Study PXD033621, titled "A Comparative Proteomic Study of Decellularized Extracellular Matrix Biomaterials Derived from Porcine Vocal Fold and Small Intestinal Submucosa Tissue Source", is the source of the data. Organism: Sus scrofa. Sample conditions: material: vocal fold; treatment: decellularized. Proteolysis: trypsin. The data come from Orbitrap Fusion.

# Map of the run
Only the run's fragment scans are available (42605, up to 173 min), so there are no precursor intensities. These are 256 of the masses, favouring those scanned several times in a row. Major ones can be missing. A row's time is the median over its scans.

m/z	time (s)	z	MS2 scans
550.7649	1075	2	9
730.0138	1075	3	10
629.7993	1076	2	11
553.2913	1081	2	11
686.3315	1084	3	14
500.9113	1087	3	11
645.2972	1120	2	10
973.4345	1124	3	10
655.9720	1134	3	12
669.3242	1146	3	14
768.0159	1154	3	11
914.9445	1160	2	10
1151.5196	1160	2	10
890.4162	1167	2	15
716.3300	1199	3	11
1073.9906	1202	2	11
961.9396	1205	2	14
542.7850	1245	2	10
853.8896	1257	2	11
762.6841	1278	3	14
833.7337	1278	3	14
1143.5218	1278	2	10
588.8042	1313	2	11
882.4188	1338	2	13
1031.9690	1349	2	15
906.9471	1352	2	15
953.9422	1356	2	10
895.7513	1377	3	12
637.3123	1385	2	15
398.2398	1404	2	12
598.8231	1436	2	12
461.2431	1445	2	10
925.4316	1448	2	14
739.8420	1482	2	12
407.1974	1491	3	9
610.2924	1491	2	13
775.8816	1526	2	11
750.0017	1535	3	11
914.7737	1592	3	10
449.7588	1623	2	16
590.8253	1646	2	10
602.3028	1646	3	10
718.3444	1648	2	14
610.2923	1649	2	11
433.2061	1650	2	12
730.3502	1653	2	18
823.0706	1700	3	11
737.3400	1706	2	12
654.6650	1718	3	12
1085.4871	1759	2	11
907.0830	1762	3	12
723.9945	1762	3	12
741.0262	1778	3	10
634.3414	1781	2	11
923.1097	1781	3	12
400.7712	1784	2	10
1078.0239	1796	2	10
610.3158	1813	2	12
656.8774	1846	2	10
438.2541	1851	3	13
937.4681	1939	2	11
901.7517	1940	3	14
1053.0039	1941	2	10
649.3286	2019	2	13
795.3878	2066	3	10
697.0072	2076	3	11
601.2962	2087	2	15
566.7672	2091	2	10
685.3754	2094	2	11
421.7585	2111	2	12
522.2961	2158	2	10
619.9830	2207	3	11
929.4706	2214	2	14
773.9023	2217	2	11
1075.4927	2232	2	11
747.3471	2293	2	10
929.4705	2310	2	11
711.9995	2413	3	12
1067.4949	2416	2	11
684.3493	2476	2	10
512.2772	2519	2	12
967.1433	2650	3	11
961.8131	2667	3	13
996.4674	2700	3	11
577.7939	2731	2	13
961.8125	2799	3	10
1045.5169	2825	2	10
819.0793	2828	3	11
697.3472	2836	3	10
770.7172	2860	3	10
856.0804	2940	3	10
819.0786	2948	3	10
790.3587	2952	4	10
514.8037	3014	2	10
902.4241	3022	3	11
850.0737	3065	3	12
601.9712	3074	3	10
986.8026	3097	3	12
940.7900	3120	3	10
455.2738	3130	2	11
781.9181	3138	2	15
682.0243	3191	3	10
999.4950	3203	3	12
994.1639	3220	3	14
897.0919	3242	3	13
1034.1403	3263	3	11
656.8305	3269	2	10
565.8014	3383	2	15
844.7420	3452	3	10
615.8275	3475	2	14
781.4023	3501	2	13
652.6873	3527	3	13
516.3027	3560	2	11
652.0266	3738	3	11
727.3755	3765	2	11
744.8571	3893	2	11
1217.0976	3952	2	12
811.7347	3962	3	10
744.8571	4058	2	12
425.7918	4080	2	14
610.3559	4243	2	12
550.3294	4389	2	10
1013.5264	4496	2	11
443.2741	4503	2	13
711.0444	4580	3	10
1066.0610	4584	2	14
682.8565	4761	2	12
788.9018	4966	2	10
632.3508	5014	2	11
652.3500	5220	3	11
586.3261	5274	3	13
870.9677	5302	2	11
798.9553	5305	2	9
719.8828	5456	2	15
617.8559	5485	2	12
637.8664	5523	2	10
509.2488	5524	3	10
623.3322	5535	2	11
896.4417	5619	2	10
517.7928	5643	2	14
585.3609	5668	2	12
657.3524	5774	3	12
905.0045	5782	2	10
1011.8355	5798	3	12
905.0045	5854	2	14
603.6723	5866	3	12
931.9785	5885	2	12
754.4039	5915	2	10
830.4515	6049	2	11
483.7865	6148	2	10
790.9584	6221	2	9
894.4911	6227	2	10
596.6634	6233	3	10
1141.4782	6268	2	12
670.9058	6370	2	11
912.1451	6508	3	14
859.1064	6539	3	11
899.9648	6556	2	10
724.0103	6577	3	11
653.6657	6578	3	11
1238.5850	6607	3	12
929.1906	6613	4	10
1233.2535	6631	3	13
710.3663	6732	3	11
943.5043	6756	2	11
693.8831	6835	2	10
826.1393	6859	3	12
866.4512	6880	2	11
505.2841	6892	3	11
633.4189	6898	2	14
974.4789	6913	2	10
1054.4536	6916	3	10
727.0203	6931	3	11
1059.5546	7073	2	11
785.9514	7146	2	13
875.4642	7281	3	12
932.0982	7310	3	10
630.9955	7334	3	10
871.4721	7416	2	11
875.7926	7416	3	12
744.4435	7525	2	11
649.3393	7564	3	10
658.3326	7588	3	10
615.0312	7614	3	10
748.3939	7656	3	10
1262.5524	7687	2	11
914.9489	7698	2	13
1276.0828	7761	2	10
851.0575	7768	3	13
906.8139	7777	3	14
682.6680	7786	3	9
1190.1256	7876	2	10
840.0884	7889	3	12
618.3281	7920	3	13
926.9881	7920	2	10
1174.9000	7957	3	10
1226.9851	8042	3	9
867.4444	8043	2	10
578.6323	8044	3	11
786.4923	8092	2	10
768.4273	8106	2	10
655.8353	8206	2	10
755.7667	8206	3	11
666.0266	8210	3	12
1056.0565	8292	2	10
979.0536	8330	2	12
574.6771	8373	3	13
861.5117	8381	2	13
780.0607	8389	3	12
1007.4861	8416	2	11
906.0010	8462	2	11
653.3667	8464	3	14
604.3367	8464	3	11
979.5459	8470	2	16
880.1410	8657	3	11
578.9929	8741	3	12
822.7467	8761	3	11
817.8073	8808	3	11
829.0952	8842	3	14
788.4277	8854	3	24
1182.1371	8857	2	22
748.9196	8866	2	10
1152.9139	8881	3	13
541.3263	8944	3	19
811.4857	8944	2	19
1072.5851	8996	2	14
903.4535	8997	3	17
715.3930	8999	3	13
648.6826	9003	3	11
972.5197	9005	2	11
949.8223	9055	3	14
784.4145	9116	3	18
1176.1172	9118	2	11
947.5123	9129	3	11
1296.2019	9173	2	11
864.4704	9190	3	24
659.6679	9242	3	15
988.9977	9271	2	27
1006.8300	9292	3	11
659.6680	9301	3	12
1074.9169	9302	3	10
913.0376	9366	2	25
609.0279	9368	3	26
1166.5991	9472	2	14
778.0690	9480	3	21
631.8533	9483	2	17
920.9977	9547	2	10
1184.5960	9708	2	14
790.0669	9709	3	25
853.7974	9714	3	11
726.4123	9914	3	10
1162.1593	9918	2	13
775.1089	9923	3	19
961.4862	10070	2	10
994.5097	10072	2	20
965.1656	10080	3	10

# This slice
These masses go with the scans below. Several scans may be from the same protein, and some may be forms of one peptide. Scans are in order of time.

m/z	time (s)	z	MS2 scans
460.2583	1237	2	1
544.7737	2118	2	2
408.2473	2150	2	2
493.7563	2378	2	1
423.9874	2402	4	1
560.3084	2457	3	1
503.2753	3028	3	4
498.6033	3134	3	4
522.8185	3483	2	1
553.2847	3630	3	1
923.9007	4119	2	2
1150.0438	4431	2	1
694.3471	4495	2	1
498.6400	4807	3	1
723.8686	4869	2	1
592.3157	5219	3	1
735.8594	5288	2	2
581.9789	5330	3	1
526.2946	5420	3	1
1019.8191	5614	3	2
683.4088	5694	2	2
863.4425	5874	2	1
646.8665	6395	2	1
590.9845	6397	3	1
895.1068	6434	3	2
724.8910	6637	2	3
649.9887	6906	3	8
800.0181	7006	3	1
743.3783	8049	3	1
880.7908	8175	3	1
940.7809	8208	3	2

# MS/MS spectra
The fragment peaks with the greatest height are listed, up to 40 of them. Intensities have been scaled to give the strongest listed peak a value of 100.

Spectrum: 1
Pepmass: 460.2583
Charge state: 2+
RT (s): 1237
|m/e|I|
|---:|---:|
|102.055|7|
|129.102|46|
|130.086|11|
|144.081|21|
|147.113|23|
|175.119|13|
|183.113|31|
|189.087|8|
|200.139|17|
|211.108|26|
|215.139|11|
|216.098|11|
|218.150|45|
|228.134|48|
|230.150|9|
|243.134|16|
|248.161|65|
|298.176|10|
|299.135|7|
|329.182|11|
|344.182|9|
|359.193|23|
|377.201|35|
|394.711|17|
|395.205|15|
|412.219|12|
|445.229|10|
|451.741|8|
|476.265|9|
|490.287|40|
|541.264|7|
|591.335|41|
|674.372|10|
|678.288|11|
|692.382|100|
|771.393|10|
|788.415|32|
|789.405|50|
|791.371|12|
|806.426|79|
Top candidate: INTTLETK 99%
Matched peaks: 147.113 is y1; 248.161 is y2; 377.201 is y3; 490.287 is y4; 591.335 is y5; 692.382 is y6; 806.426 is y7; 228.134 is b2; 329.182 is b3; 129.102 is y1-H2O; 130.086 is y1-NH3; 230.150 is y2-H2O; 359.193 is y3-H2O; 674.372 is y6-H2O; 788.415 is y7-H2O; 789.405 is y7-NH3; 394.711 is y7-H2O++; 395.205 is y7-NH3++; 211.108 is b2-NH3; 412.219 is b4-H2O; 200.139 is a2; 451.741 is prec-NH3++; 215.139 is int(TL); 216.098 is int(NT); 243.134 is int(LE); 344.182 is int(TLE); 445.229 is int(TTLE); 102.055 is imm E

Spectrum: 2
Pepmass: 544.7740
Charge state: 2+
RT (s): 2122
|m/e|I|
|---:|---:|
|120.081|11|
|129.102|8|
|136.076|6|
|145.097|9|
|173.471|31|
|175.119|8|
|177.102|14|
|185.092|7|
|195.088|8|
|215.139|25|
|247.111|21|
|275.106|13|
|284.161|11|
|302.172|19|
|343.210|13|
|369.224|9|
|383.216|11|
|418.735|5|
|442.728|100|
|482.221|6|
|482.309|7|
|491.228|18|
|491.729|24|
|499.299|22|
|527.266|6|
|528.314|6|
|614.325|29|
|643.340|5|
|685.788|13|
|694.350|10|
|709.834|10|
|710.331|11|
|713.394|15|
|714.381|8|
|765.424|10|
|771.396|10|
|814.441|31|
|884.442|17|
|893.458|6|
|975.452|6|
Top candidate: IC[+58.0055]TVDGVPAR 99%
Matched peaks: 175.119 is y1; 343.210 is y3; 499.299 is y5; 614.325 is y6; 713.394 is y7; 814.441 is y8; 975.452 is y9; 275.106 is b2; 247.111 is a2

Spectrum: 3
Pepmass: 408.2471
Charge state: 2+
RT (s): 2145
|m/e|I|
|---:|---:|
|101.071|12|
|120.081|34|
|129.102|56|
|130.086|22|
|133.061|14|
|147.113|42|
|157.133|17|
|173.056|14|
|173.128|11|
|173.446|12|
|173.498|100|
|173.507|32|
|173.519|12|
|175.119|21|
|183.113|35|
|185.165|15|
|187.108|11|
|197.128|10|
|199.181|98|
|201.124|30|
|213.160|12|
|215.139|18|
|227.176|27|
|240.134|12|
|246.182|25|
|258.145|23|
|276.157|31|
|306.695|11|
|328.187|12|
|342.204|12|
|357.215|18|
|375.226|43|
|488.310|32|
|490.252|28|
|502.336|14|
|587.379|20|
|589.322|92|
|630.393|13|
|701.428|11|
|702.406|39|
Top candidate: ILVDVEK 95%
Matched peaks: 147.113 is y1; 276.157 is y2; 375.226 is y3; 490.252 is y4; 589.322 is y5; 702.406 is y6; 227.176 is b2; 129.102 is y1-H2O; 130.086 is y1-NH3; 258.145 is y2-H2O; 357.215 is y3-H2O; 199.181 is a2; 185.165 is int(LV-CO); 213.160 is int(LV); 328.187 is int(LVD)

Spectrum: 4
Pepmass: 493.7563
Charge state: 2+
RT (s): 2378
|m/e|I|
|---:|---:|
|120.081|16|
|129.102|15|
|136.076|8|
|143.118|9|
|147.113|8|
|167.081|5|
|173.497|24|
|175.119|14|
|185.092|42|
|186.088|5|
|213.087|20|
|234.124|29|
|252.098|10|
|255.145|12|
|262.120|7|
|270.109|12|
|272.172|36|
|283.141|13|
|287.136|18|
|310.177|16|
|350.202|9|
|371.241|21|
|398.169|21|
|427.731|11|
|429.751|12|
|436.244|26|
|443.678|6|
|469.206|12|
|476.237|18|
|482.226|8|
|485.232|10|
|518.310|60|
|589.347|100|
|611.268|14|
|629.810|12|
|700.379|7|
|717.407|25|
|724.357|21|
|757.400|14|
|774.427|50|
Top candidate: DPGQAFVPR 99%
Matched peaks: 175.119 is y1; 272.172 is y2; 371.241 is y3; 518.310 is y4; 589.347 is y5; 717.407 is y6; 774.427 is y7; 436.244 is y8++; 213.087 is b2; 270.109 is b3; 398.169 is b4; 469.206 is b5; 255.145 is y2-NH3; 700.379 is y6-NH3; 757.400 is y7-NH3; 427.731 is y8-NH3++; 252.098 is b3-H2O; 185.092 is a2; 186.088 is int(GQ); 283.141 is int(PGQ); 120.081 is imm F

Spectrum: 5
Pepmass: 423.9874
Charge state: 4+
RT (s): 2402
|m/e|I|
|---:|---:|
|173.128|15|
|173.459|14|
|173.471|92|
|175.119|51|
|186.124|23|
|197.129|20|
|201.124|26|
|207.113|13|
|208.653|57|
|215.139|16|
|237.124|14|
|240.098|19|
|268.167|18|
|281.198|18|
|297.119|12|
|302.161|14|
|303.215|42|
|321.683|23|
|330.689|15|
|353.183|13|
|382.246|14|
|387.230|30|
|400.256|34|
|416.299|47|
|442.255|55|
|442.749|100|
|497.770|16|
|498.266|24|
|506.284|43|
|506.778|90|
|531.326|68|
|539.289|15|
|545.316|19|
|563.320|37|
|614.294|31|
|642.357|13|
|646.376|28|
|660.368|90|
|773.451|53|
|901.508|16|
Top candidate: GKLTYTQQLEDLKR 99%
Matched peaks: 175.119 is y1; 303.215 is y2; 416.299 is y3; 208.653 is y3++; 531.326 is y4; 660.368 is y5; 330.689 is y5++; 773.451 is y6; 387.230 is y6++; 901.508 is y7; 186.124 is b2; 400.256 is b4; 563.320 is b5; 642.357 is y5-H2O; 321.683 is y5-H2O++; 442.255 is y7-H2O++; 442.749 is y7-NH3++; 506.284 is y8-H2O++; 506.778 is y8-NH3++; 281.198 is b3-H2O; 382.246 is b4-H2O; 197.129 is int(LT-H2O); 215.139 is int(LT)

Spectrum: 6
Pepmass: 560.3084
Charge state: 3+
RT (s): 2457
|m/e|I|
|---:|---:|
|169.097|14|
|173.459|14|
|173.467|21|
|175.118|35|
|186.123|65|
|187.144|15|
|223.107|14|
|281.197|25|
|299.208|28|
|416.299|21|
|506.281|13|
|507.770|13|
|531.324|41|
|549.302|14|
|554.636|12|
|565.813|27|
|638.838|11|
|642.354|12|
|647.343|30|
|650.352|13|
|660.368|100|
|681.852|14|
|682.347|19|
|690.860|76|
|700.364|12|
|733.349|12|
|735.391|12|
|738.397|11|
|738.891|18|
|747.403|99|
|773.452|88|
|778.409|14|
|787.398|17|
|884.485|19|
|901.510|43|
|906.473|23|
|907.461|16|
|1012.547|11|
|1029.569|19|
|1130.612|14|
Top candidate: GKLSYTQQLEDLKR 99%
Matched peaks: 175.118 is y1; 416.299 is y3; 531.324 is y4; 660.368 is y5; 773.452 is y6; 901.510 is y7; 1029.569 is y8; 1130.612 is y9; 565.813 is y9++; 647.343 is y10++; 690.860 is y11++; 747.403 is y12++; 186.123 is b2; 299.208 is b3; 549.302 is b5; 650.352 is b6; 778.409 is b7; 906.473 is b8; 642.354 is y5-H2O; 884.485 is y7-NH3; 1012.547 is y8-NH3; 506.281 is y8-H2O++; 681.852 is y11-H2O++; 682.347 is y11-NH3++; 738.397 is y12-H2O++; 738.891 is y12-NH3++; 169.097 is b2-NH3; 281.197 is b3-H2O; 554.636 is prec-NH3+++

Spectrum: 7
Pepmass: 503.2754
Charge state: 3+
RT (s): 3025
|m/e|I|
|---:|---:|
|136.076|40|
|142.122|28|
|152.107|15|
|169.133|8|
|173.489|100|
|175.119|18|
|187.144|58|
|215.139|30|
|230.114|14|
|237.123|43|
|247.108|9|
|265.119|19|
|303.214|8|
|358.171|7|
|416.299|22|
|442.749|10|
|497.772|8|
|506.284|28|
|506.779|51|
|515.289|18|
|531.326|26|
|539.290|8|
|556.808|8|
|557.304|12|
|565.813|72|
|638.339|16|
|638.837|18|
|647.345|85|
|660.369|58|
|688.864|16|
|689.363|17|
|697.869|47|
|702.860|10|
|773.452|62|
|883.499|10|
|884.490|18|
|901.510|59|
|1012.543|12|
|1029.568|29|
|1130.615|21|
Compared with scan 5, the neutral mass is about 185.12 Da lighter. Recurring here: scan 5's y1, y2, y3, y4, y5, y6 and y7. Moved by the same mass: scan 5's b4 to 215.139 (b2 here).
Top candidate: LTYTQQLEDLKR 99%
Matched peaks: 175.119 is y1; 303.214 is y2; 416.299 is y3; 531.326 is y4; 660.369 is y5; 773.452 is y6; 901.510 is y7; 1029.568 is y8; 515.289 is y8++; 1130.615 is y9; 565.813 is y9++; 647.345 is y10++; 697.869 is y11++; 215.139 is b2; 883.499 is y7-H2O; 884.490 is y7-NH3; 442.749 is y7-NH3++; 1012.543 is y8-NH3; 506.284 is y8-H2O++; 506.779 is y8-NH3++; 556.808 is y9-H2O++; 557.304 is y9-NH3++; 638.339 is y10-H2O++; 638.837 is y10-NH3++; 688.864 is y11-H2O++; 187.144 is a2; 230.114 is int(TQ); 237.123 is int(TY-CO); 247.108 is int(TY-H2O); 265.119 is int(TY); 358.171 is int(TQQ); 136.076 is imm Y; 689.363 is y11-H2O++ M+1

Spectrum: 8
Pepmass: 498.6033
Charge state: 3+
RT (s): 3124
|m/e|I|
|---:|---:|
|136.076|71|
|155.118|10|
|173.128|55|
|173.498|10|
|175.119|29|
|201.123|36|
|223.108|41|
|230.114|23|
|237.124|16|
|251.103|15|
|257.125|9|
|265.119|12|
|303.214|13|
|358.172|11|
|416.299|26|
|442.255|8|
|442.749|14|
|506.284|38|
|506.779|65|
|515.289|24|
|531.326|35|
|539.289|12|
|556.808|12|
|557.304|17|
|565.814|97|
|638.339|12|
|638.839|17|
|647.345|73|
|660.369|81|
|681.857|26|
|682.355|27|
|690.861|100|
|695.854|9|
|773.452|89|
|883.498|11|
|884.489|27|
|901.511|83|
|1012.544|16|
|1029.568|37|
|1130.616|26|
Compared with scan 6, the neutral mass is about 185.12 Da lighter. The peaks in common include scan 6's y5, y6, y7, y8, y9, y9++, y10++ and y11++.
Top candidate: LSYTQQLEDLKR 99%
Matched peaks: 175.119 is y1; 303.214 is y2; 416.299 is y3; 531.326 is y4; 660.369 is y5; 773.452 is y6; 901.511 is y7; 1029.568 is y8; 515.289 is y8++; 1130.616 is y9; 565.814 is y9++; 647.345 is y10++; 690.861 is y11++; 201.123 is b2; 883.498 is y7-H2O; 884.489 is y7-NH3; 442.255 is y7-H2O++; 442.749 is y7-NH3++; 1012.544 is y8-NH3; 506.284 is y8-H2O++; 506.779 is y8-NH3++; 556.808 is y9-H2O++; 557.304 is y9-NH3++; 638.339 is y10-H2O++; 681.857 is y11-H2O++; 173.128 is a2; 223.108 is int(SY-CO); 230.114 is int(TQ); 237.124 is int(YT-CO); 251.103 is int(SY); 257.125 is int(QQ); 265.119 is int(YT); 358.172 is int(TQQ); 136.076 is imm Y; 638.839 is y10-H2O++ M+1; 682.355 is y11-H2O++ M+1

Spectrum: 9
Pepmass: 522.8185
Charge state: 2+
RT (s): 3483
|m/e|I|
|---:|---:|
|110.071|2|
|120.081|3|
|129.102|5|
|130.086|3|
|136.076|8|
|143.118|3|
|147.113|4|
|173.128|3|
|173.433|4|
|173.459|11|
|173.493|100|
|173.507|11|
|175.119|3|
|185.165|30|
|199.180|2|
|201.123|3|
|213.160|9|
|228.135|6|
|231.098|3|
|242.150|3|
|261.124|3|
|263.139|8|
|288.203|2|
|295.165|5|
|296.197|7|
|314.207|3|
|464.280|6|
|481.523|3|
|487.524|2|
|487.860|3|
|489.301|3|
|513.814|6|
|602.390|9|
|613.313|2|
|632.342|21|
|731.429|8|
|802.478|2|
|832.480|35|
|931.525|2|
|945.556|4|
Top candidate: VLTELTQLK 99%
Matched peaks: 147.113 is y1; 489.301 is y4; 602.390 is y5; 731.429 is y6; 832.480 is y7; 945.556 is y8; 213.160 is b2; 314.207 is b3; 129.102 is y1-H2O; 130.086 is y1-NH3; 464.280 is y8-H2O++; 296.197 is b3-H2O; 185.165 is a2; 513.814 is prec-H2O++

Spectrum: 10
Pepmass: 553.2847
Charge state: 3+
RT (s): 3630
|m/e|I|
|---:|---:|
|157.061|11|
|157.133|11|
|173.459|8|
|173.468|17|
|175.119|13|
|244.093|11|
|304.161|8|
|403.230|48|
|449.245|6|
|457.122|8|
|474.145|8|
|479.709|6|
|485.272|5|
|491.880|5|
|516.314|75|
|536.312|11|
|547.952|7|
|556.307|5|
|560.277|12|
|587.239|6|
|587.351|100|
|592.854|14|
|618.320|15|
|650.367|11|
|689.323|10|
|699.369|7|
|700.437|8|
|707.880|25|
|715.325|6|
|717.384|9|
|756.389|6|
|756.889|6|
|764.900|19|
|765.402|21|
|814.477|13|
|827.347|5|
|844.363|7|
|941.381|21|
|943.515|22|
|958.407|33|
Top candidate: none found

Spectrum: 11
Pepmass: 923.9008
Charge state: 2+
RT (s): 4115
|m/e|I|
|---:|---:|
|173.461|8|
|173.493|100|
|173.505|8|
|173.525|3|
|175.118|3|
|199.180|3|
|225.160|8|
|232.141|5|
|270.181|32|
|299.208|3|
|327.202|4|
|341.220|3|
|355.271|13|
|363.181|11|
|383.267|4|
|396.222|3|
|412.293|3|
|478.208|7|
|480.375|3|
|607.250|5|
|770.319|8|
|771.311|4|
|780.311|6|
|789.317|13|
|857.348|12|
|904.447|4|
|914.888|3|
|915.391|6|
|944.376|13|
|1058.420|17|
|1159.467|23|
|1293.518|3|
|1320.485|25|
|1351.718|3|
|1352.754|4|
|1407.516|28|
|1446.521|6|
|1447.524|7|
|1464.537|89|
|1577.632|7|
Top candidate: VGLIGSC[+58.0055]TNSSYEDMGR 99%
Matched peaks: 175.118 is y1; 232.141 is y2; 363.181 is y3; 478.208 is y4; 607.250 is y5; 770.319 is y6; 857.348 is y7; 944.376 is y8; 1058.420 is y9; 1159.467 is y10; 1320.485 is y11; 1407.516 is y12; 1464.537 is y13; 1577.632 is y14; 789.317 is y14++; 270.181 is b3; 383.267 is b4; 1446.521 is y13-H2O; 1447.524 is y13-NH3; 780.311 is y14-H2O++; 355.271 is a4; 914.888 is prec-H2O++; 915.391 is prec-NH3++; 341.220 is int(GLIG)

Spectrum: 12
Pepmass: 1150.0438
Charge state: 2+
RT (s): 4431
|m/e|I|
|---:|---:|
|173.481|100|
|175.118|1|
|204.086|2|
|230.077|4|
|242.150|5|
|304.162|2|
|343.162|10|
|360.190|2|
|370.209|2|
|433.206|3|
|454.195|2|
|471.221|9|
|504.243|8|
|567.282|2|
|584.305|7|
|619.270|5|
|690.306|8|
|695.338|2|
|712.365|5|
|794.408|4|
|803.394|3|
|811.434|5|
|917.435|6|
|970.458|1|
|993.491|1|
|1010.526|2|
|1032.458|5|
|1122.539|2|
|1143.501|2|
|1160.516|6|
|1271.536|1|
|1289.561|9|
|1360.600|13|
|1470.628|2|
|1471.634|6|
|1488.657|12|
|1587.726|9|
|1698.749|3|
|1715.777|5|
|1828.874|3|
Top candidate: NDLQLQVQAEQDNLADAEER 99%
Matched peaks: 175.118 is y1; 304.162 is y2; 433.206 is y3; 504.243 is y4; 619.270 is y5; 690.306 is y6; 803.394 is y7; 917.435 is y8; 1032.458 is y9; 1160.516 is y10; 1289.561 is y11; 1360.600 is y12; 1488.657 is y13; 1587.726 is y14; 1715.777 is y15; 1828.874 is y16; 230.077 is b2; 343.162 is b3; 471.221 is b4; 584.305 is b5; 712.365 is b6; 811.434 is b7; 1010.526 is b9; 1143.501 is y10-NH3; 1471.634 is y13-NH3; 1698.749 is y15-NH3; 970.458 is y17-NH3++; 454.195 is b4-NH3; 567.282 is b5-NH3; 695.338 is b6-NH3; 794.408 is b7-NH3; 1122.539 is b10-NH3; 242.150 is int(LQ); 370.209 is int(QLQ)

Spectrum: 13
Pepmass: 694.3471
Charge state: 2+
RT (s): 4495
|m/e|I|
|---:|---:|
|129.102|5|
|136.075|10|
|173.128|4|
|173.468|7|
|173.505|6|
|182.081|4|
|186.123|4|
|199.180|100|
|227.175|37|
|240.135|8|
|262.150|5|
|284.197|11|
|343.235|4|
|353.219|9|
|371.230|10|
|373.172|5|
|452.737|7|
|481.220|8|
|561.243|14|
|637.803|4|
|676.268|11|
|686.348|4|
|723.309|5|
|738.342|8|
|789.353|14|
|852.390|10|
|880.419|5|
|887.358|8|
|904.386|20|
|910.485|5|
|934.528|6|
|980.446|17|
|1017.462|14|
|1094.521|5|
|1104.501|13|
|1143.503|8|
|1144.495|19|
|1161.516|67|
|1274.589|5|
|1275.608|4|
Top candidate: LLGSLDIDHNQY 99%
Matched peaks: 182.081 is y1; 561.243 is y4; 676.268 is y5; 789.353 is y6; 904.386 is y7; 1017.462 is y8; 1104.501 is y9; 1161.516 is y10; 1274.589 is y11; 637.803 is y11++; 227.175 is b2; 284.197 is b3; 371.230 is b4; 887.358 is y7-NH3; 1143.503 is y10-H2O; 1144.495 is y10-NH3; 353.219 is b4-H2O; 199.180 is a2; 343.235 is a4; 373.172 is int(GSLD); 136.075 is imm Y

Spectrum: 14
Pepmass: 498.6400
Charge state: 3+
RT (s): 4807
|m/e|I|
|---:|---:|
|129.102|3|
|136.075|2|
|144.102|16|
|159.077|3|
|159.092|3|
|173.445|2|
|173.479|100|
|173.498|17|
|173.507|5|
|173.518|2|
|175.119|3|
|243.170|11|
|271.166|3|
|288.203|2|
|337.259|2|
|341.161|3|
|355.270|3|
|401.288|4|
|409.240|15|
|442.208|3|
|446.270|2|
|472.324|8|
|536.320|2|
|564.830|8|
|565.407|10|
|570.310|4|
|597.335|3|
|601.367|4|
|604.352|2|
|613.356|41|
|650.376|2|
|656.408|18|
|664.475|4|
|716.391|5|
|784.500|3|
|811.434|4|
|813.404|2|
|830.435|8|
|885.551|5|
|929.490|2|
Top candidate: KLLPLVNDEALIR 99%
Matched peaks: 175.119 is y1; 288.203 is y2; 401.288 is y3; 472.324 is y4; 601.367 is y5; 716.391 is y6; 830.435 is y7; 355.270 is b3; 565.407 is b5; 664.475 is b6; 813.404 is y7-NH3; 337.259 is b3-H2O

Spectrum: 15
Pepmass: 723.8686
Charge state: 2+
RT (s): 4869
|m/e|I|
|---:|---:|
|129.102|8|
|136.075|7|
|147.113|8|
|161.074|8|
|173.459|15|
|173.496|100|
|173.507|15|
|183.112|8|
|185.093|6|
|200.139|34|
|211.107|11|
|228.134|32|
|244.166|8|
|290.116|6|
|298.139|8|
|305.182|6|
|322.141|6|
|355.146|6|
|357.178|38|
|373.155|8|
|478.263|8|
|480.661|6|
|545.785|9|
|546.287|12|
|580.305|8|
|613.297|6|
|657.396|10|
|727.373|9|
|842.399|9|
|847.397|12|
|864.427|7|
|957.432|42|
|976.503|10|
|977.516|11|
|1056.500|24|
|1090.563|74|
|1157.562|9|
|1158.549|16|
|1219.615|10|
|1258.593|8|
Top candidate: NLEPC[+58.0055]LQIYAPK 90%
Matched peaks: 147.113 is y1; 244.166 is y2; 478.263 is y4; 1090.563 is y9; 545.785 is y9++; 1219.615 is y10; 228.134 is b2; 357.178 is b3; 129.102 is y1-H2O; 211.107 is b2-NH3; 200.139 is a2; 136.075 is imm Y; 546.287 is y9++ M+1

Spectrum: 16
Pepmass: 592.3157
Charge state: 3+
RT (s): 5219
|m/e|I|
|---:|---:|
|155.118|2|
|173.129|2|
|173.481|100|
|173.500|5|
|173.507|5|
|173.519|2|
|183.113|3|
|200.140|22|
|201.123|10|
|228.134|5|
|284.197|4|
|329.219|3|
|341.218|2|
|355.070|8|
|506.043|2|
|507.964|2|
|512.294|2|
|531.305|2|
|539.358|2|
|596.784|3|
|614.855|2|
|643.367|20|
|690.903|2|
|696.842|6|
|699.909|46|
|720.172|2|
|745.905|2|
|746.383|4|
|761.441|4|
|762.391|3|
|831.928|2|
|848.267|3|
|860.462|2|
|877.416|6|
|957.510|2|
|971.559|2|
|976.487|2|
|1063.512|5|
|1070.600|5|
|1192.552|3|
Top candidate: LGLVSLESVDSYSHLR 90%
Matched peaks: 512.294 is y4; 762.391 is y6; 877.416 is y7; 976.487 is y8; 1063.512 is y9; 1192.552 is y10; 596.784 is y10++; 696.842 is y12++; 746.383 is y13++; 284.197 is b3

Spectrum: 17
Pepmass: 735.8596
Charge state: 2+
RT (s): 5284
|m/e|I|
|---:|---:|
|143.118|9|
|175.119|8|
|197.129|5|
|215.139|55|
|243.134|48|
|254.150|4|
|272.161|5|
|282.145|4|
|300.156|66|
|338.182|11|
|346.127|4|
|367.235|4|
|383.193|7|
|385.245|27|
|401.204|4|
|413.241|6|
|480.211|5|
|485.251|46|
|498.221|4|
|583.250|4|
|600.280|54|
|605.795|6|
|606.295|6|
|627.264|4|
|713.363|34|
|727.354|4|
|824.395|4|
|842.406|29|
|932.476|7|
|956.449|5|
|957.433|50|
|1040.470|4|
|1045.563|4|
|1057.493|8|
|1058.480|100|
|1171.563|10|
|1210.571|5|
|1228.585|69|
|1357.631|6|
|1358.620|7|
Top candidate: not identified

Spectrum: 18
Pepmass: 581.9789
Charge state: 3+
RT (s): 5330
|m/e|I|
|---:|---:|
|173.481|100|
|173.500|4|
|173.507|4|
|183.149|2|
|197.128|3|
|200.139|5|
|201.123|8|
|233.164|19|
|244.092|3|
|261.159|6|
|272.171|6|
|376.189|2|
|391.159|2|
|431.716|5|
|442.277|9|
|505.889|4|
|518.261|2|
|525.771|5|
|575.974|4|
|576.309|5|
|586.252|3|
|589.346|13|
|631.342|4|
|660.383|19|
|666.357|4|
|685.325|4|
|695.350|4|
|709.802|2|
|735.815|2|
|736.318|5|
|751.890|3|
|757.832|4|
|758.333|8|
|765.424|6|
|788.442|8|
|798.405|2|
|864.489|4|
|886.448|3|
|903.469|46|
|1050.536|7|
Top candidate: QLLNC[+58.0055]LHVVTLYNR 90%
Matched peaks: 666.357 is y5; 765.424 is y6; 864.489 is y7; 695.350 is y11++; 751.890 is y12++; 431.716 is b7-H2O++; 575.974 is prec-H2O+++; 576.309 is prec-NH3+++
Apparently also in the isolation window: LFDQAFGLPR (2+, m/z 582.31): 261.159 is b2; 272.171 is y2; 376.189 is b3; 442.277 is y4; 589.346 is y5; 660.383 is y6; 788.442 is y7; 903.469 is y8; 1050.536 is y9

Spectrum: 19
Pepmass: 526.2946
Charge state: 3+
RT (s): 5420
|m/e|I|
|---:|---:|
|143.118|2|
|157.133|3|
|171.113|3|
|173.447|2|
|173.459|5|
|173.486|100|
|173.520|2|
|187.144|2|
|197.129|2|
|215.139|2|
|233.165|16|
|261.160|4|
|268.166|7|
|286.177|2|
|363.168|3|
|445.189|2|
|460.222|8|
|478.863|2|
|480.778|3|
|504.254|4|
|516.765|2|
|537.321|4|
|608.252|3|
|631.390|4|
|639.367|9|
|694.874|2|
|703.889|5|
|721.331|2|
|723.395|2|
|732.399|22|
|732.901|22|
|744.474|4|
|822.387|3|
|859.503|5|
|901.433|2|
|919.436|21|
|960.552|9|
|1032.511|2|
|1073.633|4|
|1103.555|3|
Top candidate: IGEGFLTDLSQLRK 99%
Matched peaks: 631.390 is y5; 744.474 is y6; 859.503 is y7; 960.552 is y8; 480.778 is y8++; 1073.633 is y9; 537.321 is y9++; 639.367 is y11++; 703.889 is y12++; 732.399 is y13++; 171.113 is b2; 723.395 is y13-H2O++; 143.118 is a2; 732.901 is y13++ M+1

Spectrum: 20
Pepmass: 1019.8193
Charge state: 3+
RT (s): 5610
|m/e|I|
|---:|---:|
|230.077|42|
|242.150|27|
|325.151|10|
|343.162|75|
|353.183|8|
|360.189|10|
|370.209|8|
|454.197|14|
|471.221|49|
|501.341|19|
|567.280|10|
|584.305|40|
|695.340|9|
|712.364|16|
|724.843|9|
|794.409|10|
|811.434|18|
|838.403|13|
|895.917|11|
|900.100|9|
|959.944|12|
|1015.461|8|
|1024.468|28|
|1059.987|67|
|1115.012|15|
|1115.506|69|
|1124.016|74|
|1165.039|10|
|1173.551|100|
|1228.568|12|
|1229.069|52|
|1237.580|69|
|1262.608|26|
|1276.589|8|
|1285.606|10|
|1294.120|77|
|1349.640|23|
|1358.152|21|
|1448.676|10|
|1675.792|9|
Relative to scan 12, the neutral mass is about 758.36 Da heavier. Shared peaks include that scan's b2, b3, b4, b5, b6 and b7. Moved by the same mass: scan 12's y4 to 1262.608 (y10 here), y6 to 1448.676 (y12 here), y8 to 1675.792 (y14 here).
Top candidate: NDLQLQVQAEQDNLADAEERC[+58.0055]DQLIK 99%
Matched peaks: 501.341 is y4; 1262.608 is y10; 1448.676 is y12; 724.843 is y12++; 1675.792 is y14; 838.403 is y14++; 895.917 is y15++; 959.944 is y16++; 1024.468 is y17++; 1059.987 is y18++; 1124.016 is y19++; 1173.551 is y20++; 1237.580 is y21++; 1294.120 is y22++; 1358.152 is y23++; 230.077 is b2; 343.162 is b3; 471.221 is b4; 584.305 is b5; 712.364 is b6; 811.434 is b7; 1015.461 is y17-H2O++; 1115.012 is y19-H2O++; 1115.506 is y19-NH3++; 1165.039 is y20-NH3++; 1228.568 is y21-H2O++; 1229.069 is y21-NH3++; 1285.606 is y22-NH3++; 1349.640 is y23-NH3++; 325.151 is b3-H2O; 454.197 is b4-NH3; 567.280 is b5-NH3; 695.340 is b6-NH3; 794.409 is b7-NH3; 242.150 is int(LQ); 370.209 is int(QLQ)

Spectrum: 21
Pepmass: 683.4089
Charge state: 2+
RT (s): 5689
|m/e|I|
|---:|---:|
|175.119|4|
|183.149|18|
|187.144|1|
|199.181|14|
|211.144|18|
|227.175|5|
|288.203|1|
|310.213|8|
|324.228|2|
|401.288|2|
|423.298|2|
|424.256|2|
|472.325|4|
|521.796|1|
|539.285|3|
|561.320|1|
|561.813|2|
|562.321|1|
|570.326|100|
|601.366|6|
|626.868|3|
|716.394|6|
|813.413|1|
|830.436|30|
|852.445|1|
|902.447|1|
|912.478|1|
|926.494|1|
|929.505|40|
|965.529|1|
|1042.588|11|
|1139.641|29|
Against scan 14, the neutral mass is about 128.09 Da lighter. The peaks in common include scan 14's y1, y2, y3, y4, y5, y6 and y7. Moved by the same mass: that scan's b3 to 227.175 (b2 here).
Top candidate: LLPLVNDEALIR 99%
Matched peaks: 175.119 is y1; 288.203 is y2; 401.288 is y3; 472.325 is y4; 601.366 is y5; 716.394 is y6; 830.436 is y7; 929.505 is y8; 1042.588 is y9; 521.796 is y9++; 1139.641 is y10; 570.326 is y10++; 626.868 is y11++; 227.175 is b2; 324.228 is b3; 965.529 is b9; 813.413 is y7-NH3; 912.478 is y8-NH3; 561.320 is y10-H2O++; 561.813 is y10-NH3++; 199.181 is a2; 183.149 is int(LP-CO); 211.144 is int(LP); 310.213 is int(PLV); 423.298 is int(LPLV); 424.256 is int(PLVN); 539.285 is int(PLVND)

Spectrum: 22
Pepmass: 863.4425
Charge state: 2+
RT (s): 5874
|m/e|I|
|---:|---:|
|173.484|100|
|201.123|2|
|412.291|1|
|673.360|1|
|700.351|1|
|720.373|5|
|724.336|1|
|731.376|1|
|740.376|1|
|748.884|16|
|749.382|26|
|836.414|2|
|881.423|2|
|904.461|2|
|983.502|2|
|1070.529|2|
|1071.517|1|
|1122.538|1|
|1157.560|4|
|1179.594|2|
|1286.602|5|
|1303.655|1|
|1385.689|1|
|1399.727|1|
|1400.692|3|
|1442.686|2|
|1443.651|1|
Top candidate: GLLGVESSFYAQDALR 90%
Matched peaks: 673.360 is y6; 836.414 is y7; 983.502 is y8; 1070.529 is y9; 1157.560 is y10; 1286.602 is y11; 1385.689 is y12; 1442.686 is y13

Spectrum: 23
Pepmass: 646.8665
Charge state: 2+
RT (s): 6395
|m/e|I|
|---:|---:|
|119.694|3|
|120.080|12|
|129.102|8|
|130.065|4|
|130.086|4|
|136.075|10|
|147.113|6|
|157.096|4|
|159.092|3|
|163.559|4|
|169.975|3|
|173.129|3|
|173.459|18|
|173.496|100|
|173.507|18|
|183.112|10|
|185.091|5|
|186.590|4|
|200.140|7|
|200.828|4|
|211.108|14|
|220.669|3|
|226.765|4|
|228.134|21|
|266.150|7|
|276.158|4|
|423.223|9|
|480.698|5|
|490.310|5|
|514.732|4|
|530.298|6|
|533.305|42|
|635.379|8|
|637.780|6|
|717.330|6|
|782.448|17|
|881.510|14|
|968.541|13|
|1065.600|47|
Top candidate: LNPSVFVIFEK 99%
Matched peaks: 147.113 is y1; 276.158 is y2; 423.223 is y3; 635.379 is y5; 782.448 is y6; 881.510 is y7; 968.541 is y8; 1065.600 is y9; 533.305 is y9++; 228.134 is b2; 129.102 is y1-H2O; 130.086 is y1-NH3; 211.108 is b2-NH3; 200.140 is a2; 157.096 is int(PS-CO); 185.091 is int(PS); 530.298 is int(PSVFV); 120.080 is imm F

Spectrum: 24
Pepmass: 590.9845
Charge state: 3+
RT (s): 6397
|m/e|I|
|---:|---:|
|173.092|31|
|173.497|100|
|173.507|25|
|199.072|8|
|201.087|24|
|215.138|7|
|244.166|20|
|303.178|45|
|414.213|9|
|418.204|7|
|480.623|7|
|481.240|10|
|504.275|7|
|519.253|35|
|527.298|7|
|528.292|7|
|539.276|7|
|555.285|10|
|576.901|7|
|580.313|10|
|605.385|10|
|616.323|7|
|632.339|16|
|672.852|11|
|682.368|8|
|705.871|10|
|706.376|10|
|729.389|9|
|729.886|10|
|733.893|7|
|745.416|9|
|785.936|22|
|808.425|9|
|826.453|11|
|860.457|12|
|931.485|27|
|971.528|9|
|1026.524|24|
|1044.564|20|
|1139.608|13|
Top candidate: AEIIYHLADLLTDQR 99%
Matched peaks: 303.178 is y2; 418.204 is y3; 519.253 is y4; 632.339 is y5; 745.416 is y6; 860.457 is y7; 931.485 is y8; 1044.564 is y9; 672.852 is y11++; 729.389 is y12++; 785.936 is y13++; 201.087 is b2; 1026.524 is b9; 1139.608 is b10; 173.092 is a2; 215.138 is int(LT); 414.213 is int(IYH); 527.298 is int(IIYH); 729.886 is y12++ M+1

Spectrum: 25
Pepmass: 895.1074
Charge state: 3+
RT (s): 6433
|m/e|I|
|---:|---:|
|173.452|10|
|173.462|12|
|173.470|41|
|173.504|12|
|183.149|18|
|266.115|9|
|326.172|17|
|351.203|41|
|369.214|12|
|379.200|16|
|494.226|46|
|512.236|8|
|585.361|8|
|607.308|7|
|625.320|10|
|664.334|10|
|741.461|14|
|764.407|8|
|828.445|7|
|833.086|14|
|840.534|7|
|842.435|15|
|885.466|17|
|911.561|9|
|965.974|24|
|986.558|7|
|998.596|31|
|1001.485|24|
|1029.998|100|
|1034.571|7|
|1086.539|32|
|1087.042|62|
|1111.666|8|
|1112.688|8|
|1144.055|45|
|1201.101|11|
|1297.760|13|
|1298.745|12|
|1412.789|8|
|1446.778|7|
Top candidate: EGPIDLGAC[+58.0055]NQDDWISAVRPVIEK 99%
Matched peaks: 585.361 is y5; 741.461 is y6; 840.534 is y7; 911.561 is y8; 998.596 is y9; 1111.666 is y10; 1297.760 is y11; 1412.789 is y12; 764.407 is y13++; 828.445 is y14++; 885.466 is y15++; 965.974 is y16++; 1001.485 is y17++; 1029.998 is y18++; 1086.539 is y19++; 1144.055 is y20++; 833.086 is y22+++; 512.236 is b5; 625.320 is b6; 266.115 is b3-H2O; 379.200 is b4-H2O; 494.226 is b5-H2O; 607.308 is b6-H2O; 664.334 is b7-H2O; 326.172 is int(PID); 1087.042 is y19++ M+1

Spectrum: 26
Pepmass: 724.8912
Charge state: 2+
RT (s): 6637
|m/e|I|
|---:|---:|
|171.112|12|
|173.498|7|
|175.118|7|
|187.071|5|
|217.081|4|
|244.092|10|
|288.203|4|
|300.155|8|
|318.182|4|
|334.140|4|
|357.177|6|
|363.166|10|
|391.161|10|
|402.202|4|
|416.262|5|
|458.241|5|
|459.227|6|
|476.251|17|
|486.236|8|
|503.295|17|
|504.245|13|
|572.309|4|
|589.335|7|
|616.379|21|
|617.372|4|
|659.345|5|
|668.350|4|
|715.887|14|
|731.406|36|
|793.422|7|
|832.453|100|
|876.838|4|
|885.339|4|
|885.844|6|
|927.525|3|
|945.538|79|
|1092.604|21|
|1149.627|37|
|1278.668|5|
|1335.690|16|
Against scan 19, the neutral mass is about 128.09 Da lighter. Shared peaks include scan 19's b2. Shifted by that mass: that scan's y5 to 503.295 (y4 here), y6 to 616.379 (y5 here), y7 to 731.406 (y6 here), y8 to 832.453 (y7 here), y9 to 945.538 (y8 here).
Top candidate: IGEGFLTDLSQLR 99%
Matched peaks: 175.118 is y1; 288.203 is y2; 416.262 is y3; 503.295 is y4; 616.379 is y5; 731.406 is y6; 832.453 is y7; 945.538 is y8; 1092.604 is y9; 1149.627 is y10; 1278.668 is y11; 1335.690 is y12; 668.350 is y12++; 171.112 is b2; 300.155 is b3; 357.177 is b4; 504.245 is b5; 927.525 is y8-H2O; 659.345 is y12-H2O++; 486.236 is b5-H2O; 476.251 is a5; 715.887 is prec-H2O++; 187.071 is int(GE); 217.081 is int(TD); 244.092 is int(GEG); 318.182 is int(GFL); 334.140 is int(EGF); 391.161 is int(GEGF)

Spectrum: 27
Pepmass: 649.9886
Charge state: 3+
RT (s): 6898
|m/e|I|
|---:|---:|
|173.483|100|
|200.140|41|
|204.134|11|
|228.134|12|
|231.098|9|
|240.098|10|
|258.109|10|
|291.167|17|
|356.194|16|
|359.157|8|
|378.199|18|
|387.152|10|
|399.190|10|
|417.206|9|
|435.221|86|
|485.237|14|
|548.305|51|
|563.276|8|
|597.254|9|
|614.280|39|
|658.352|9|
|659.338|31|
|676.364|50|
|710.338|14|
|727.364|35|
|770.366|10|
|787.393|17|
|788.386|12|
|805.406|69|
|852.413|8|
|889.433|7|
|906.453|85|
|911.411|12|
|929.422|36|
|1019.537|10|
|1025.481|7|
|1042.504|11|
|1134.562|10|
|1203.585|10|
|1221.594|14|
Top candidate: NLQEEISDLTEQLGSSGK 99%
Matched peaks: 204.134 is y2; 291.167 is y3; 378.199 is y4; 435.221 is y5; 548.305 is y6; 676.364 is y7; 805.406 is y8; 906.453 is y9; 1019.537 is y10; 1134.562 is y11; 1221.594 is y12; 228.134 is b2; 356.194 is b3; 485.237 is b4; 614.280 is b5; 727.364 is b6; 929.422 is b8; 1042.504 is b9; 417.206 is y5-H2O; 658.352 is y7-H2O; 659.338 is y7-NH3; 787.393 is y8-H2O; 788.386 is y8-NH3; 889.433 is y9-NH3; 1203.585 is y12-H2O; 597.254 is b5-NH3; 710.338 is b6-NH3; 911.411 is b8-H2O; 1025.481 is b9-NH3; 200.140 is a2; 231.098 is int(TE); 240.098 is int(QE-H2O); 258.109 is int(QE); 359.157 is int(TEQ); 387.152 is int(QEE)

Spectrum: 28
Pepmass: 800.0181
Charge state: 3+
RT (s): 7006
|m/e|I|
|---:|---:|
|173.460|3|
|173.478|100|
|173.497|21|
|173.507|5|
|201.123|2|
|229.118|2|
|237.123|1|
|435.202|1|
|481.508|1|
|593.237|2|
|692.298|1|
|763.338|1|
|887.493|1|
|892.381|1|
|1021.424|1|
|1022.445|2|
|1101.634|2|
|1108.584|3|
Top candidate: M[+15.9949]ESDLTQLQSEVEEAVQEC[+58.0055]R 90%
Matched peaks: 593.237 is y4; 692.298 is y5; 763.338 is y6; 892.381 is y7; 1021.424 is y8

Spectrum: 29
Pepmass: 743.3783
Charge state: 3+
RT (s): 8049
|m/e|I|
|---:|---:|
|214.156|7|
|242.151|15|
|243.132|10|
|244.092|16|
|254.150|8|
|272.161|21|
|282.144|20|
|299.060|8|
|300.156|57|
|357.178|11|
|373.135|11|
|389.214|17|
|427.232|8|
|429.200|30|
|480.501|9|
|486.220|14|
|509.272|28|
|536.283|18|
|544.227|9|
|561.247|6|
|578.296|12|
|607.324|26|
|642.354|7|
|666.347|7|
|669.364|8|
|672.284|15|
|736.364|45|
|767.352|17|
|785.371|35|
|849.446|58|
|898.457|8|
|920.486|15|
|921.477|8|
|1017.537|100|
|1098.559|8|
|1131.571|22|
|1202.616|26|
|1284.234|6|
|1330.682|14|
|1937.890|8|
Top candidate: [+27.9949]-GTLEDQIIQANPALEAFGNAK 85%
Matched peaks: 389.214 is y4; 536.283 is y5; 607.324 is y6; 736.364 is y7; 849.446 is y8; 920.486 is y9; 1017.537 is y10; 509.272 is y10++; 1131.571 is y11; 1202.616 is y12; 1330.682 is y13; 300.156 is b3; 429.200 is b4; 544.227 is b5; 672.284 is b6; 785.371 is b7; 898.457 is b8; 282.144 is b3-H2O; 767.352 is b7-H2O; 272.161 is a3; 214.156 is int(QI-CO); 242.151 is int(QI); 243.132 is int(LE); 244.092 is int(DQ); 357.178 is int(DQI); 373.135 is int(EDQ); 427.232 is int(IQAN); 486.220 is int(LEDQ)

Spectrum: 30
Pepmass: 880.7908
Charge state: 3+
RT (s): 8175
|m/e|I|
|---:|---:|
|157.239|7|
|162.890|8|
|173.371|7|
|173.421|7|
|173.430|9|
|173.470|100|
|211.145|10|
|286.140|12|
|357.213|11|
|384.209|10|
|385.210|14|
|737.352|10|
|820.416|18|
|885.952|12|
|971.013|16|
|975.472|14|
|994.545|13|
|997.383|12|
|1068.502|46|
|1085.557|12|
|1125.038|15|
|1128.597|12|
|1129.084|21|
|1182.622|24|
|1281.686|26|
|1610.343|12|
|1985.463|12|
Top candidate: N[+0.9840]GLVSDLGIFDQVVSTGGGGHVELLR 90%
Matched peaks: 994.545 is y10; 1182.622 is y12; 1281.686 is y13; 885.952 is y17++; 971.013 is y19++; 1128.597 is y22++; 286.140 is b3; 385.210 is b4; 357.213 is a4

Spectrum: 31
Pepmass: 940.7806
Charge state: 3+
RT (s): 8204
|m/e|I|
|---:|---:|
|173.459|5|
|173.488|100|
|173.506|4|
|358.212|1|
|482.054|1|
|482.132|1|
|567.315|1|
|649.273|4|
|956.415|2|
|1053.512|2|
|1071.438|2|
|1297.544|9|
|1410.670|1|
Top candidate: LEEDPDLQLPFLLPEDGYSC[+58.0055]DVVR 60%
Matched peaks: 956.415 is y8; 1071.438 is y9; 1297.544 is y11; 649.273 is y11++; 1053.512 is b9; 1410.670 is prec++

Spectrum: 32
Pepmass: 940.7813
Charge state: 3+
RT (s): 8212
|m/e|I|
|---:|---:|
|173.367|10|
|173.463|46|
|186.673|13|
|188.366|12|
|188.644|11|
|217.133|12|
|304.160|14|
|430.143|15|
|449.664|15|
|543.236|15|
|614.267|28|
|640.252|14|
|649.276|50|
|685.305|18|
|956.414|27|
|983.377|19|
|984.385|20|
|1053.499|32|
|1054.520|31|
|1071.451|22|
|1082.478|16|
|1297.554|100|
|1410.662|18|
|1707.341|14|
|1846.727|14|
Top candidate: LEEDPDLQLPFLLPEDGYSC[+58.0055]DVVR 60%
Matched peaks: 956.414 is y8; 1071.451 is y9; 1297.554 is y11; 649.276 is y11++; 1053.499 is b9

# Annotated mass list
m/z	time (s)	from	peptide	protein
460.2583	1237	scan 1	INTTLETK	MYH7
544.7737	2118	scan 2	IC[+58.0055]TVDGVPAR	RRAS
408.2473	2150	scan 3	ILVDVEK	PYGB
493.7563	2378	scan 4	DPGQAFVPR	PYGB
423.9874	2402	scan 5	GKLTYTQQLEDLKR	MYH7
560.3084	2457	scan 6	GKLSYTQQLEDLKR	a variant or close relative of MYH7
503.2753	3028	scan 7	LTYTQQLEDLKR	MYH7
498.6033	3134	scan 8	LSYTQQLEDLKR	a variant or close relative of MYH7
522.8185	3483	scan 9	VLTELTQLK	RAI14
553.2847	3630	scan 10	unknown	-
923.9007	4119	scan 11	VGLIGSC[+58.0055]TNSSYEDMGR	ACO2
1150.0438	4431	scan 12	NDLQLQVQAEQDNLADAEER	MYH7
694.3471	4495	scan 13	LLGSLDIDHNQY	MYH7
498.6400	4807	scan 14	KLLPLVNDEALIR	PYGB
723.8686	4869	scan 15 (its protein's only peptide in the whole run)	NLEPC[+58.0055]LQIYAPK	IFI30 (rests on one peptide)
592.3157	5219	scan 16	LGLVSLESVDSYSHLR	RAI14
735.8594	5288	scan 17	unknown	-
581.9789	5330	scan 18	QLLNC[+58.0055]LHVVTLYNR	PYGB
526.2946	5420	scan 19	IGEGFLTDLSQLRK	PYGB
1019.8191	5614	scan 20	NDLQLQVQAEQDNLADAEERC[+58.0055]DQLIK	MYH7
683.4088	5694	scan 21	LLPLVNDEALIR	PYGB
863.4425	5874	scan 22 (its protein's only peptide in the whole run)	GLLGVESSFYAQDALR	ALOX15 (rests on one peptide)
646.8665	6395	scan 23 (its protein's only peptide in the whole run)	LNPSVFVIFEK	Zinc finger CCCH-type antiviral protein 1 (A0A8D1M681) (rests on one peptide)
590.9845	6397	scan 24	AEIIYHLADLLTDQR	ALDH18A1
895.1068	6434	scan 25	EGPIDLGAC[+58.0055]NQDDWISAVRPVIEK	UCHL5
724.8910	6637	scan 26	IGEGFLTDLSQLR	PYGB
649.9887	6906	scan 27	NLQEEISDLTEQLGSSGK	MYH7
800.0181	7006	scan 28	M[+15.9949]ESDLTQLQSEVEEAVQEC[+58.0055]R	a variant or close relative of MYH7
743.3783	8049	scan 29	[+27.9949]-GTLEDQIIQANPALEAFGNAK	MYH7
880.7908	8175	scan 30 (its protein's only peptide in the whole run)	N[+0.9840]GLVSDLGIFDQVVSTGGGGHVELLR	ALOX15 (rests on one peptide)
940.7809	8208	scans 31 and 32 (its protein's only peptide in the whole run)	LEEDPDLQLPFLLPEDGYSC[+58.0055]DVVR (uncertain)	AFDN, if the peptide is right (rests on one peptide)

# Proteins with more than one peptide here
- Scans 1, 5, 6, 7, 8, 12, 13, 20, 27, 28 and 29: 11 peptides of Myosin-7 (MYH7, P79293) or of its close relatives.
- Scans 3, 4, 14, 18, 19, 21 and 26: 7 peptides of Alpha-1,4 glucan phosphorylase (PYGB, A0A5G2QWP3). These scans cover residues 358-364, 513-538, 582-595 and 599-607 of its 848 residues.
- Scans 9 and 16: 2 peptides of Retinoic acid induced 14 (RAI14, A0A8D2BVI0). These scans cover residues 561-576 and 762-770 of its 1046 residues.
- Scans 22 and 30: 2 peptides of Polyunsaturated fatty acid lipoxygenase ALOX15 (ALOX15, P16469). These scans cover residues 406-431 and 452-467 of its 663 residues.